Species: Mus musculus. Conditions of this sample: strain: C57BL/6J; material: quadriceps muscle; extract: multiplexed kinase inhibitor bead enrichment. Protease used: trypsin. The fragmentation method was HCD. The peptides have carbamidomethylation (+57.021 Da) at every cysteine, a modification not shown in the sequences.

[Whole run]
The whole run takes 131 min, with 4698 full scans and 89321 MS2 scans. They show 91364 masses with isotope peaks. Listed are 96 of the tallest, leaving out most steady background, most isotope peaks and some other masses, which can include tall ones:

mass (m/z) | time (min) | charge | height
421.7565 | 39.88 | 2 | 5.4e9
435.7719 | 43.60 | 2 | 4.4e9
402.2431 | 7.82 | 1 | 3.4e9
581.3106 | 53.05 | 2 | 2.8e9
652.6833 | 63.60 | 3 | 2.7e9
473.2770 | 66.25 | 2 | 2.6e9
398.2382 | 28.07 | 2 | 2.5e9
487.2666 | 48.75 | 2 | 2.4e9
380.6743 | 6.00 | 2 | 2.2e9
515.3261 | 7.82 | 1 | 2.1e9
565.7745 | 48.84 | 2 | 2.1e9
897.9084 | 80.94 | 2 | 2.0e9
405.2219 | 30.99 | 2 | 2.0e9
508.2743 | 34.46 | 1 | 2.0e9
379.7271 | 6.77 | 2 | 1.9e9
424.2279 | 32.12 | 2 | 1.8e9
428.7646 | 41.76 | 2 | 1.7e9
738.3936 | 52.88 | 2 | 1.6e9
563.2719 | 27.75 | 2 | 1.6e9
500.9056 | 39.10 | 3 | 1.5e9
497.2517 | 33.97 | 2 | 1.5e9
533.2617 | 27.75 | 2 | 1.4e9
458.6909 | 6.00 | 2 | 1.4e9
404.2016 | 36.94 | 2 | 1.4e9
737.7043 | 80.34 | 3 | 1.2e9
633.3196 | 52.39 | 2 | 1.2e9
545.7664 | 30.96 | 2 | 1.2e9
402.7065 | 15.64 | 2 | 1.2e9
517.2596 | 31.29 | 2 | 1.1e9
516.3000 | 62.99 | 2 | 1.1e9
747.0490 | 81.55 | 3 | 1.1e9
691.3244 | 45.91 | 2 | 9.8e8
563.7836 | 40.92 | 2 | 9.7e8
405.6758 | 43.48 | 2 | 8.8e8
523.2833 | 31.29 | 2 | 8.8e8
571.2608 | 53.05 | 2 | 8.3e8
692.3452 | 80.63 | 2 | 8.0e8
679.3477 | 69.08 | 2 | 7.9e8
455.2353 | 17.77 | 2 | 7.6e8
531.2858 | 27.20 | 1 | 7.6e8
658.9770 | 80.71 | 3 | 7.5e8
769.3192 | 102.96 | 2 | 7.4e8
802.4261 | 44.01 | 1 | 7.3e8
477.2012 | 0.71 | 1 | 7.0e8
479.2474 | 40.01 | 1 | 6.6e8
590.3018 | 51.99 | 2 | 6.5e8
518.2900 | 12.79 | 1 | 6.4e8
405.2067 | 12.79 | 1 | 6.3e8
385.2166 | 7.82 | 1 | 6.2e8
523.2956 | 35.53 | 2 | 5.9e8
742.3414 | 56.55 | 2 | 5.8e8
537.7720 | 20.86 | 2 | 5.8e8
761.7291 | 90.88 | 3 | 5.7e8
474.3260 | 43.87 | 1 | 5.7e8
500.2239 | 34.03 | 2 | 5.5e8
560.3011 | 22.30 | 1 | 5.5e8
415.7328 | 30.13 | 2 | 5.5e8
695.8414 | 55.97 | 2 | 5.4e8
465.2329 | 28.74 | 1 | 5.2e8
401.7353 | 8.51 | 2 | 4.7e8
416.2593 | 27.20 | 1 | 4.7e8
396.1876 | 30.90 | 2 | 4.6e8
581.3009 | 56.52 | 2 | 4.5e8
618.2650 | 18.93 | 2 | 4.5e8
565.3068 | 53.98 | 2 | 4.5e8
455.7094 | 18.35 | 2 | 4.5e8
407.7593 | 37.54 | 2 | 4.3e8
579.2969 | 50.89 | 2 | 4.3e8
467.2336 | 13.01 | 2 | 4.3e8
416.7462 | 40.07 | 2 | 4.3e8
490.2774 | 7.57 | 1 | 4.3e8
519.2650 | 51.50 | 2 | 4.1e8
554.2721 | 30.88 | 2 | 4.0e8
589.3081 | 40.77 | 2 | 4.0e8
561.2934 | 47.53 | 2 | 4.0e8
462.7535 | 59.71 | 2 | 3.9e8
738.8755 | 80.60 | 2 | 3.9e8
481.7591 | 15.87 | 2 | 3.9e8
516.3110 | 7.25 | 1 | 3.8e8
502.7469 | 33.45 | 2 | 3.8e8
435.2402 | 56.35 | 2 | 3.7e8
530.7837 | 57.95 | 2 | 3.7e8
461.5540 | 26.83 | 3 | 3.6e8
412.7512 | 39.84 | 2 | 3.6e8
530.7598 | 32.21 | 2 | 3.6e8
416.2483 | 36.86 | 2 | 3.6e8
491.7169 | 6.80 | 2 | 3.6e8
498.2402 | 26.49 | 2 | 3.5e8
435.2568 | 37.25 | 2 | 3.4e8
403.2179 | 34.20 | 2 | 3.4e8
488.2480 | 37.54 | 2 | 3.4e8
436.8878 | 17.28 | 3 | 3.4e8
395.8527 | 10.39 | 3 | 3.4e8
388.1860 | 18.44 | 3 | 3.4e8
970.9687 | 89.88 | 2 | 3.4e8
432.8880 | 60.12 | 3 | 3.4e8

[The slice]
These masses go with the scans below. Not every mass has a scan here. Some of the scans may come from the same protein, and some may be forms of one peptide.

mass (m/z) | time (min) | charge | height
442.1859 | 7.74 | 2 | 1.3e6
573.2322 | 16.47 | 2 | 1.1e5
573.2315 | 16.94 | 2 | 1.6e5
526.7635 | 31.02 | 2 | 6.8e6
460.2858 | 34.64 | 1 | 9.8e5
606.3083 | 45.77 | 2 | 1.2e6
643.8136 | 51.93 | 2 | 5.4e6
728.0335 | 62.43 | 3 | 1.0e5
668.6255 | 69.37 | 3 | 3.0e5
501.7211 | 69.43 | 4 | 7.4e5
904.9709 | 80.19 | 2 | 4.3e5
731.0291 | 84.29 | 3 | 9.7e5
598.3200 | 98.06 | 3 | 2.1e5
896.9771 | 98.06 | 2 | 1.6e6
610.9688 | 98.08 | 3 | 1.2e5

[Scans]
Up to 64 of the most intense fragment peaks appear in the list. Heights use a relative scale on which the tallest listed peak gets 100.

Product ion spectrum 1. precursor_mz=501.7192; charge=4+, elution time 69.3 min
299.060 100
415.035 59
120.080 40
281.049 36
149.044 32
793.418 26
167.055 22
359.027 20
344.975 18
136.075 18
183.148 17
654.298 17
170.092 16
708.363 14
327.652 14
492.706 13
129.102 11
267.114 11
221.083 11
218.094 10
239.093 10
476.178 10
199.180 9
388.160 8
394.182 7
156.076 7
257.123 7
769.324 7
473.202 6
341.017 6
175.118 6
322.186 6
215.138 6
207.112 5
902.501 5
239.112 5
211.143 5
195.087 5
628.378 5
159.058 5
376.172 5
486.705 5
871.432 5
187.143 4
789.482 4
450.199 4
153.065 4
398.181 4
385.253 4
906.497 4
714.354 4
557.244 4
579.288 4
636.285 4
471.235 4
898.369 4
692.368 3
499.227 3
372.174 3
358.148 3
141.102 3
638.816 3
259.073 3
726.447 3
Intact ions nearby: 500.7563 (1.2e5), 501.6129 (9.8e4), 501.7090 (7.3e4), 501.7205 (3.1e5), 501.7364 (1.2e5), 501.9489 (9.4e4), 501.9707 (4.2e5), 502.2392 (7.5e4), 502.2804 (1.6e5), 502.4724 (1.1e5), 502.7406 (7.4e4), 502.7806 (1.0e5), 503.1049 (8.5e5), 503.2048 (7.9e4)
Ion assignments: 156.076 [y1] | 257.123 [y2] | 394.182 [y3] | 557.244 [y4] | 654.298 [y5] | 327.652 [y5++] | 769.324 [y6] | 898.369 [y7] | 239.112 [y2-H2O] | 376.172 [y3-H2O] | 636.285 [y5-H2O] | 398.181 [b4-H2O] | 218.094 [a2] | 358.148 [int(GHY)] | 471.235 [int(LGHY)] | 499.227 [int(PYHT)] | 120.080 [F immonium] | 136.075 [Y immonium]
Interpretation: NMLGHYVGSFEDPYHTH (confidence 90%)

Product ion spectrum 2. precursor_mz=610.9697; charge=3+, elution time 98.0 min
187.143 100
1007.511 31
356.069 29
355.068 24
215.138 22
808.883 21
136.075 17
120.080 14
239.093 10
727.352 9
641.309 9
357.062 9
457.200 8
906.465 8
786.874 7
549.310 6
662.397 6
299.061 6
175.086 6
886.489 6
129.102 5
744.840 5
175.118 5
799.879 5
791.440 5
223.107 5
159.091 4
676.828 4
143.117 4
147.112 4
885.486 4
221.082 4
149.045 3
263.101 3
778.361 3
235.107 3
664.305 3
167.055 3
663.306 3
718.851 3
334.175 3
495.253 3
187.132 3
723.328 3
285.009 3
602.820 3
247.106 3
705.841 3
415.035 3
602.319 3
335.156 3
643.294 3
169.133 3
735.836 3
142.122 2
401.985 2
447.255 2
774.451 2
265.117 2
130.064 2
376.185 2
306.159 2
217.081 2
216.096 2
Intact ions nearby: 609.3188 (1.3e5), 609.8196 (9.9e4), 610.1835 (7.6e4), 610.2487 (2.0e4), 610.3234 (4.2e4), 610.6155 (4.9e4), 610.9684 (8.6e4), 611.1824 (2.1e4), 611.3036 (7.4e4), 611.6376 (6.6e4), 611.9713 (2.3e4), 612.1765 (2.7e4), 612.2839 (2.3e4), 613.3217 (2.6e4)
Ion assignments: 147.112 [y1] | 447.255 [y4] | 641.309 [y11++] | 676.828 [y12++] | 727.352 [y13++] | 808.883 [y14++] | 215.138 [b2] | 129.102 [y1-H2O] | 799.879 [y14-H2O++] | 187.143 [a2] | 247.106 [int(YT-H2O)] | 265.117 [int(YT)] | 136.075 [Y immonium]
Interpretation: TIYTAPLDMIQVTQAK and a calcium ion in place of two protons (+37.947 Da), position not fixed by the fragments (confidence 40%)

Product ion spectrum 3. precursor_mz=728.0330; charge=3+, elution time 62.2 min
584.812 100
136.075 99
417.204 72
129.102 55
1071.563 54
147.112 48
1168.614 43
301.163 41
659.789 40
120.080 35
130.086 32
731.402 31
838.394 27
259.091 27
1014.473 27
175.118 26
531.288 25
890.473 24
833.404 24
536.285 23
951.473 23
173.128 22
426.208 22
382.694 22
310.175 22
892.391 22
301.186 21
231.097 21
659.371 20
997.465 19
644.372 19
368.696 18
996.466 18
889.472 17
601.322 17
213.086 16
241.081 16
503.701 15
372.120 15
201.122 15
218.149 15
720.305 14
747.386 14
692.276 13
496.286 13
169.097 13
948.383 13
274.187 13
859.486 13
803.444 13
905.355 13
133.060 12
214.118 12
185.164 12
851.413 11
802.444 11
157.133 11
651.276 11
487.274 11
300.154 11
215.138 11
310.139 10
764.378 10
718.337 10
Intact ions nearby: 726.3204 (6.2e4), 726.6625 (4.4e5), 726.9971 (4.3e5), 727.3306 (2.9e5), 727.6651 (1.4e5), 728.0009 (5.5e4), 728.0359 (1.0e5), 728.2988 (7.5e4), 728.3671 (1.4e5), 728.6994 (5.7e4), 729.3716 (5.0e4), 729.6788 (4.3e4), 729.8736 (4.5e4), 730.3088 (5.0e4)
Ion assignments: 147.112 [y1] | 218.149 [y2] | 659.371 [y6] | 859.486 [y8] | 1071.563 [y10] | 536.285 [y10++] | 1168.614 [y11] | 584.812 [y11++] | 487.274 [b4] | 601.322 [b5] | 301.163 [b5++] | 764.378 [b6] | 382.694 [b6++] | 851.413 [b7] | 426.208 [b7++] | 1014.473 [b8] | 129.102 [y1-H2O] | 130.086 [y1-NH3] | 201.122 [y2-NH3] | 833.404 [b7-H2O] | 417.204 [b7-H2O++] | 996.466 [b8-H2O] | 213.086 [int(PD)] | 214.118 [int(NV)] | 300.154 [int(DLA)] | 310.139 [int(PPD)] | 136.075 [Y immonium] | 997.465 [b8-H2O isotope]
Interpretation: HVLHNYSYPPDSINVDLAK (confidence 99%)
Likely also present: EEMLNQHDYESASLQEVR (3+), giving 175.118 [y1] | 259.091 [b2] | 274.187 [y2] | 531.288 [y4] | 644.372 [y5] | 731.402 [y6] | 889.472 [y8]

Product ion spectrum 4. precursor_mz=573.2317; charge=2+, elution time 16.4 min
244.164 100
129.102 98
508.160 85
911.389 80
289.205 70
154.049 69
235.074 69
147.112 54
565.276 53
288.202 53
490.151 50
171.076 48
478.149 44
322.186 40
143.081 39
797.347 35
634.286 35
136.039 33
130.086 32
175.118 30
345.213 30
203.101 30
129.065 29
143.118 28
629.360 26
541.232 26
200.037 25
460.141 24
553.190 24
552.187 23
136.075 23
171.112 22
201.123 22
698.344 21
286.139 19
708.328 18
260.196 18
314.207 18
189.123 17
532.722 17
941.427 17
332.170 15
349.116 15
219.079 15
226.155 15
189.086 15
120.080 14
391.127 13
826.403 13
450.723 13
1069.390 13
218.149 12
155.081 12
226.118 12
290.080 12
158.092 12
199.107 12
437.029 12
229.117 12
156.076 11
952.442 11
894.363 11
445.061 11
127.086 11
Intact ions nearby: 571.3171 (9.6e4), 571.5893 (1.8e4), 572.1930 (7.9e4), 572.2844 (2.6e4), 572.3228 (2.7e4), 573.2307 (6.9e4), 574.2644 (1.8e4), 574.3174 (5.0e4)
Ion assignments: 147.112 [y1] | 244.164 [y2] | 345.213 [y3] | 634.286 [y5] | 797.347 [y6] | 911.389 [y7] | 235.074 [b2] | 349.116 [b3] | 129.102 [y1-H2O] | 130.086 [y1-NH3] | 226.155 [y2-H2O] | 229.117 [y4-NH3++] | 894.363 [y7-NH3] | 171.076 [b2-CH4SO] | 541.232 [precursor-CH4SO++] | 391.127 [int(CET)] | 136.075 [Y immonium]
Interpretation: SM(ox)NYCETPK (confidence 99%)

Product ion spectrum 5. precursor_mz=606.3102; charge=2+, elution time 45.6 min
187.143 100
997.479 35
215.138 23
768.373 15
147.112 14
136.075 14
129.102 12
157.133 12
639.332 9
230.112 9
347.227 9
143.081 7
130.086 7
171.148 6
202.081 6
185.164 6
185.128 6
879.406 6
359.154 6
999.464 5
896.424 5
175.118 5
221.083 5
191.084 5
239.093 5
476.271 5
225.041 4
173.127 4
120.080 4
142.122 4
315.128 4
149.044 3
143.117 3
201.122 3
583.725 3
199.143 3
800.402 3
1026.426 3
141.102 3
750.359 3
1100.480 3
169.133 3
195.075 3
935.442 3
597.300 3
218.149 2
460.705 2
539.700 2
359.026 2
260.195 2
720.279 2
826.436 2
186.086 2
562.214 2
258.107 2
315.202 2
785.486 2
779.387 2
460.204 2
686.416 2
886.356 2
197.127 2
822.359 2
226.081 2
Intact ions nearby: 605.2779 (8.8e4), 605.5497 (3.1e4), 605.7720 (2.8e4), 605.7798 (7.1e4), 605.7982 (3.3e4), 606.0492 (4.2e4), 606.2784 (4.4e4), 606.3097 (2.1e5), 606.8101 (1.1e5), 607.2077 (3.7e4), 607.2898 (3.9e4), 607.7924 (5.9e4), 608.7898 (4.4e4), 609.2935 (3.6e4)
Ion assignments: 147.112 [y1] | 260.195 [y2] | 347.227 [y3] | 476.271 [y4] | 639.332 [y5] | 768.373 [y6] | 896.424 [y7] | 997.479 [y8] | 215.138 [b2] | 129.102 [y1-H2O] | 130.086 [y1-NH3] | 750.359 [y6-H2O] | 879.406 [y7-NH3] | 197.127 [b2-H2O] | 187.143 [a2] | 597.300 [precursor-H2O++] | 173.127 [int(SI-CO)] | 201.122 [int(SI)] | 230.112 [int(TQ)] | 258.107 [int(QE)] | 359.154 [int(TQE)] | 136.075 [Y immonium]
Interpretation: TITQEYESIK (confidence 99%)

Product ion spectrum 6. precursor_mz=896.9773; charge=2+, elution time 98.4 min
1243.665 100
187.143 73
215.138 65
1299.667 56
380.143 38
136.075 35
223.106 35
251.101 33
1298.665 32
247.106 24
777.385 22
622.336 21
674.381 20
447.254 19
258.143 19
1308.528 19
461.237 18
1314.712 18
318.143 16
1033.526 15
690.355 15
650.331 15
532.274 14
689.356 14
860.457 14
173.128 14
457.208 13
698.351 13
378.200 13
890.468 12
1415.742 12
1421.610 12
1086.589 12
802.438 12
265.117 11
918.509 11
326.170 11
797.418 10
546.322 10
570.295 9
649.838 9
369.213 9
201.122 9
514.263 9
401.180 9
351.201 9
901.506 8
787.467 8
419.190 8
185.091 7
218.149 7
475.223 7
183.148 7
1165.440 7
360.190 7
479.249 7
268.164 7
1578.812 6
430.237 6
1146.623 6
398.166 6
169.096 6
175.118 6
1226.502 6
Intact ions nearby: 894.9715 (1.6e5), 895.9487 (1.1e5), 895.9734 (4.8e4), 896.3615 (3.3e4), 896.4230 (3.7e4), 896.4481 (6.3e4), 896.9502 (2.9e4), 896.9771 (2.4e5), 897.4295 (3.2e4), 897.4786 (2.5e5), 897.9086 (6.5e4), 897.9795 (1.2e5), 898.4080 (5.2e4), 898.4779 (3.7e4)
Ion assignments: 218.149 [y2] | 447.254 [y4] | 546.322 [y5] | 674.381 [y6] | 787.467 [y7] | 918.509 [y8] | 1033.526 [y9] | 1146.623 [y10] | 1243.665 [y11] | 622.336 [y11++] | 1314.712 [y12] | 1415.742 [y13] | 1578.812 [y14] | 215.138 [b2] | 378.200 [b3] | 479.249 [b4] | 201.122 [y2-NH3] | 360.190 [b3-H2O] | 461.237 [b4-H2O] | 532.274 [b5-H2O] | 187.143 [a2] | 169.096 [int(AP)] | 247.106 [int(YT-H2O)] | 265.117 [int(YT)] | 326.170 [int(PLD)] | 457.208 [int(PLDM)] | 570.295 [int(PLDMI)] | 698.351 [int(PLDMIQ)] | 136.075 [Y immonium]
Interpretation: TIYTAPLDMIQVTQAK (confidence 99%)

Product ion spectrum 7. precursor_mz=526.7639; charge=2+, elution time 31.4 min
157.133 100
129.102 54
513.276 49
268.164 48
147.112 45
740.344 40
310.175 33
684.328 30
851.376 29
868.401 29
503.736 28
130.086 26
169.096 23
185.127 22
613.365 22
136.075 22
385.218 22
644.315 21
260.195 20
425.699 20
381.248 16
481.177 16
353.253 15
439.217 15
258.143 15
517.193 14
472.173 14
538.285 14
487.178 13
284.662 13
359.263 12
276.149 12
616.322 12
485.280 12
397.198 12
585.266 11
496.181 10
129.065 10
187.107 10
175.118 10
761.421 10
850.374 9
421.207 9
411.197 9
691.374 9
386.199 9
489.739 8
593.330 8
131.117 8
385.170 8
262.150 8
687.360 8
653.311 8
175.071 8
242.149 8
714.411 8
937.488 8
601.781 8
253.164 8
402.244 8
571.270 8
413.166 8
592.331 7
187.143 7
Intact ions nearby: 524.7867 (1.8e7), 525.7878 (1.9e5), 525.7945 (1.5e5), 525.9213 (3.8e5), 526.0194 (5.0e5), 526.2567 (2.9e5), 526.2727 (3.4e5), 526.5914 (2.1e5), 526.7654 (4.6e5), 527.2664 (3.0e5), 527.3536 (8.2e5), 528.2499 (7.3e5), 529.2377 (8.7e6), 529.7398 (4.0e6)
Ion assignments: 147.112 [y1] | 310.175 [y2] | 439.217 [y3] | 538.285 [y4] | 653.311 [y5] | 740.344 [y6] | 868.401 [y7] | 185.127 [b2] | 129.102 [y1-H2O] | 130.086 [y1-NH3] | 421.207 [y3-H2O] | 851.376 [y7-NH3] | 425.699 [y7-H2O++] | 157.133 [a2] | 136.075 [Y immonium]
Interpretation: ALQSDVEYK (confidence 99%)

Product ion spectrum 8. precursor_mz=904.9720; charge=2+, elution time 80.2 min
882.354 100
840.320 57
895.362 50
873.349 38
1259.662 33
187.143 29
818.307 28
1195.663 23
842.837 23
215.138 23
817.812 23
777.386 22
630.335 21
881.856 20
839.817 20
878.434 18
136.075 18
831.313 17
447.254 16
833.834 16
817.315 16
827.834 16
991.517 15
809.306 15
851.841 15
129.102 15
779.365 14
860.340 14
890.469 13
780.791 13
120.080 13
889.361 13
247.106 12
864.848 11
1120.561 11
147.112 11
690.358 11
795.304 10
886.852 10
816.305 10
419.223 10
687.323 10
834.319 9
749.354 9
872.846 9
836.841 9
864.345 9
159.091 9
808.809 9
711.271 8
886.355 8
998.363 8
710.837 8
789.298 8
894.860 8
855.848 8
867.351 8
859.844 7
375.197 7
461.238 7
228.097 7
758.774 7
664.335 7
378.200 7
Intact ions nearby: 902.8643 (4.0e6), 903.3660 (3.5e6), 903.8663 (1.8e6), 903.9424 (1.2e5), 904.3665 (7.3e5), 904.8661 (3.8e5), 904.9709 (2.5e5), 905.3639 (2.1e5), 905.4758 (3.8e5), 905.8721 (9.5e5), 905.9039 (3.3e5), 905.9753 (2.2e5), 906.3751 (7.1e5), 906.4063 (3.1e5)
Compared with scan 6, the neutral mass is about 15.99 Da heavier. Shared peaks include scan 6's b2, b3 and y4. Shifted by that mass, divided by the ion's charge: that scan's y11 to 1259.662, y11++ to 630.335.
Ion assignments: 147.112 [y1] | 447.254 [y4] | 1259.662 [y11] | 630.335 [y11++] | 215.138 [b2] | 378.200 [b3] | 129.102 [y1-H2O] | 1195.663 [y11-CH4SO] | 461.238 [b4-H2O] | 187.143 [a2] | 136.075 [Y immonium]
Interpretation: TIYTAPLDM(ox)IQVTQAK (confidence 90%)

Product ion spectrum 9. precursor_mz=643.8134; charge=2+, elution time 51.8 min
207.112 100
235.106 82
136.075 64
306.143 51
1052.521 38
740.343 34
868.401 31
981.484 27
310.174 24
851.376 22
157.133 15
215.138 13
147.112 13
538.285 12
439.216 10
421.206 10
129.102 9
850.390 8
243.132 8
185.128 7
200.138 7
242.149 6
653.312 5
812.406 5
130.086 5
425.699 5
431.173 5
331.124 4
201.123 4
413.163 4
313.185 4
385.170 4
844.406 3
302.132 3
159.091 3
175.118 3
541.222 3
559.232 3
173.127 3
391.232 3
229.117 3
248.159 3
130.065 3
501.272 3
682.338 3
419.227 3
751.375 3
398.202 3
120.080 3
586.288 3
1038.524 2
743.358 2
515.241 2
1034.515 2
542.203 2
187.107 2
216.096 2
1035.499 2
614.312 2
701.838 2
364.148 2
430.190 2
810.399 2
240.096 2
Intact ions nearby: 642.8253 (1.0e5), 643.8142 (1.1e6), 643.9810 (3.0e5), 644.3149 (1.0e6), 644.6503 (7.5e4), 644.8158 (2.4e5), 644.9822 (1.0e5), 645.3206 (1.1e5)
Against scan 7, this peptide measures about 234.10 Da heavier. Recurring here: that scan's y1, y2, y3, y4, y5, y6 and y7. Shifted by that mass: scan 7's b2 to 419.227 (b4 here).
Ion assignments: 147.112 [y1] | 310.174 [y2] | 439.216 [y3] | 538.285 [y4] | 653.312 [y5] | 740.343 [y6] | 868.401 [y7] | 981.484 [y8] | 1052.521 [y9] | 235.106 [b2] | 306.143 [b3] | 419.227 [b4] | 129.102 [y1-H2O] | 130.086 [y1-NH3] | 421.206 [y3-H2O] | 850.390 [y7-H2O] | 851.376 [y7-NH3] | 425.699 [y7-H2O++] | 1034.515 [y9-H2O] | 1035.499 [y9-NH3] | 207.112 [a2] | 391.232 [a4] | 157.133 [int(AL-CO)] | 185.128 [int(AL)] | 201.123 [int(VE-CO)] | 216.096 [int(QS)] | 229.117 [int(VE)] | 242.149 [int(LQ)] | 302.132 [int(SDV)] | 313.185 [int(ALQ)] | 331.124 [int(QSD)] | 430.190 [int(QSDV)] | 431.173 [int(SDVE)] | 136.075 [Y immonium]
Interpretation: AYALQSDVEYK (confidence 99%)

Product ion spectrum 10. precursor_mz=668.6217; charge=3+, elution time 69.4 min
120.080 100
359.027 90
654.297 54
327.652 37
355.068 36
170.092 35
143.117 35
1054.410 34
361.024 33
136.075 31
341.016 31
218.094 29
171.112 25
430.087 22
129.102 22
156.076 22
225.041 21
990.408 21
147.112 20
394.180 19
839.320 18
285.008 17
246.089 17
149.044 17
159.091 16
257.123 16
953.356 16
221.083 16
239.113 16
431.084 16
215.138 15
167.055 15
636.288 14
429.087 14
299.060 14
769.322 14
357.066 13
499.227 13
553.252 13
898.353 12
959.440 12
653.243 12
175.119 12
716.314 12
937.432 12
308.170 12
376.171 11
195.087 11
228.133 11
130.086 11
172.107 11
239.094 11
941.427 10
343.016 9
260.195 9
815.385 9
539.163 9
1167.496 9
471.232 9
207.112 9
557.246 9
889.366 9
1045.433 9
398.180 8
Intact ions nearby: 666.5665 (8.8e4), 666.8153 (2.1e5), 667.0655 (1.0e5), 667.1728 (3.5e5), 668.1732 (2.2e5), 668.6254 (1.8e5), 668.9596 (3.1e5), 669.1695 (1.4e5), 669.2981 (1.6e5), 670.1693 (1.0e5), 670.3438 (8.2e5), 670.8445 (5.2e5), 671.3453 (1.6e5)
Same neutral mass as scan 1, in a different charge state and at about the same time. Recurring here: scan 1's y1, y2, y3, y4, y5, y5++ and y6.
Ion assignments: 156.076 [y1] | 257.123 [y2] | 394.180 [y3] | 557.246 [y4] | 654.297 [y5] | 327.652 [y5++] | 769.322 [y6] | 1045.433 [y8] | 246.089 [b2] | 553.252 [b5] | 716.314 [b6] | 815.385 [b7] | 959.440 [b9] | 239.113 [y2-H2O] | 376.171 [y3-H2O] | 636.288 [y5-H2O] | 398.180 [b4-H2O] | 941.427 [b9-H2O] | 218.094 [a2] | 308.170 [int(LGH)] | 471.232 [int(LGHY)] | 499.227 [int(PYHT)] | 120.080 [F immonium] | 136.075 [Y immonium]
Interpretation: NMLGHYVGSFEDPYHTH (confidence 99%)

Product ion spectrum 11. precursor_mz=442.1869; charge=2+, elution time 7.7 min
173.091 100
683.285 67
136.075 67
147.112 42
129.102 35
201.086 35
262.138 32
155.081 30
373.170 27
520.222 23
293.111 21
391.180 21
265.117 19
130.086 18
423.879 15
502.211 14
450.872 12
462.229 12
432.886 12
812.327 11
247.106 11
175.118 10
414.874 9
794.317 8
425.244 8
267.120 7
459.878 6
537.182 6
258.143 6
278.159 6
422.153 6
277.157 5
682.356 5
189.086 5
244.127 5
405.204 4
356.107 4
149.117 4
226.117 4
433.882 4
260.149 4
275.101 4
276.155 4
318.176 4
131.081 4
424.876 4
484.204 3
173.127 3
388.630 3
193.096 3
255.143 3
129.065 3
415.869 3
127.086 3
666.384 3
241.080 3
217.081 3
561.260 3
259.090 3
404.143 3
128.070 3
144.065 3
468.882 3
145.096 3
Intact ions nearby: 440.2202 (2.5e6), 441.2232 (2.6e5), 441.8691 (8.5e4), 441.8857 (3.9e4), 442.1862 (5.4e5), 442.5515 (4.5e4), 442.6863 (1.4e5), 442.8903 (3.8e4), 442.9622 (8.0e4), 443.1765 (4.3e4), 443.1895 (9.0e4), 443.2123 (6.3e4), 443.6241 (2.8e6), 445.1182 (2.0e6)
Ion assignments: 147.112 [y1] | 262.138 [y2] | 391.180 [y3] | 520.222 [y4] | 683.285 [y5] | 812.327 [y6] | 201.086 [b2] | 129.102 [y1-H2O] | 130.086 [y1-NH3] | 244.127 [y2-H2O] | 373.170 [y3-H2O] | 502.211 [y4-H2O] | 794.317 [y6-H2O] | 173.091 [a2] | 241.080 [int(EE-H2O)] | 259.090 [int(EE)] | 265.117 [int(EY-CO)] | 275.101 [int(EY-H2O)] | 293.111 [int(EY)] | 404.143 [int(EYE-H2O)] | 422.153 [int(EYE)] | 537.182 [int(YEED)] | 136.075 [Y immonium]
Interpretation: AEYEEDK (confidence 99%)

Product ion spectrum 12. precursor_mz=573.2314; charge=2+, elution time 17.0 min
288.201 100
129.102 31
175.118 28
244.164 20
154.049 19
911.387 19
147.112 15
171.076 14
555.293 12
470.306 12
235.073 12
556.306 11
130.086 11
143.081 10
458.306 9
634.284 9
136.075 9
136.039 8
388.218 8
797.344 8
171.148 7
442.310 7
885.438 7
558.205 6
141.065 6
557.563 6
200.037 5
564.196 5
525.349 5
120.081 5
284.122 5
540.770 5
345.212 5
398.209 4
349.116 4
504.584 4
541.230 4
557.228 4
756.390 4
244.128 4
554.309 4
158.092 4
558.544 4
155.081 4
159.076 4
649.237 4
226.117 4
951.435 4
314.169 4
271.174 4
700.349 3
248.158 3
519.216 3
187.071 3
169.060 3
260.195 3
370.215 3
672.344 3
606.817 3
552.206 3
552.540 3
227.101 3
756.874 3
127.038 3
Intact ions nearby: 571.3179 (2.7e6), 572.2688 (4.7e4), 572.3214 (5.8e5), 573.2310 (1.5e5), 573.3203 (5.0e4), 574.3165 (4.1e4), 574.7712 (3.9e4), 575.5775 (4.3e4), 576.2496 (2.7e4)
Same precursor as scan 4. Shared peaks include that scan's b2, b3, y1, y2, y3, y5, y6 and y7.
Ion assignments: 147.112 [y1] | 244.164 [y2] | 345.212 [y3] | 634.284 [y5] | 797.344 [y6] | 911.387 [y7] | 235.073 [b2] | 349.116 [b3] | 129.102 [y1-H2O] | 130.086 [y1-NH3] | 171.076 [b2-CH4SO] | 541.230 [precursor-CH4SO++] | 136.075 [Y immonium]
Interpretation: SM(ox)NYCETPK (confidence 99%)

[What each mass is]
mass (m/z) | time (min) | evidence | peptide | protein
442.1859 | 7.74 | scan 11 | AEYEEDK | Neb
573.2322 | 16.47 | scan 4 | SM(ox)NYCETPK | Neb
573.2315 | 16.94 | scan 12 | SM(ox)NYCETPK | Neb
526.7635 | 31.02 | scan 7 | ALQSDVEYK | Neb
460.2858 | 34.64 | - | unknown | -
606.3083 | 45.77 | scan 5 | TITQEYESIK | Neb
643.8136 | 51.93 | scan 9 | AYALQSDVEYK | Neb
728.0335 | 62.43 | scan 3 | HVLHNYSYPPDSINVDLAK | Neb
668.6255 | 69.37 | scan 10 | NMLGHYVGSFEDPYHTH | Neb
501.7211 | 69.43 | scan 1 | NMLGHYVGSFEDPYHTH | Neb
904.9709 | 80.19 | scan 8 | TIYTAPLDM(ox)IQVTQAK | Neb
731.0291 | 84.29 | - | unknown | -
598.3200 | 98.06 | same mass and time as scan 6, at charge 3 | TIYTAPLDMIQVTQAK | Neb
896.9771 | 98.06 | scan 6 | TIYTAPLDMIQVTQAK | Neb
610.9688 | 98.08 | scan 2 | TIYTAPLDMIQVTQAK plus a calcium ion in place of two protons (+37.947 Da), site not determined (only a guess) | Neb, if the peptide is right

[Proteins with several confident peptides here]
- Scans 1, 3, 4, 5, 6, 7, 8, 9, 10, 11 and 12: 8 peptides of Nebulin (Neb, A0A571BF46). These scans cover residues 641-649, 671-687, 702-708, 716-725, 886-901, 914-932 and 934-944 of its 7488 residues. Scan 2 may belong here too.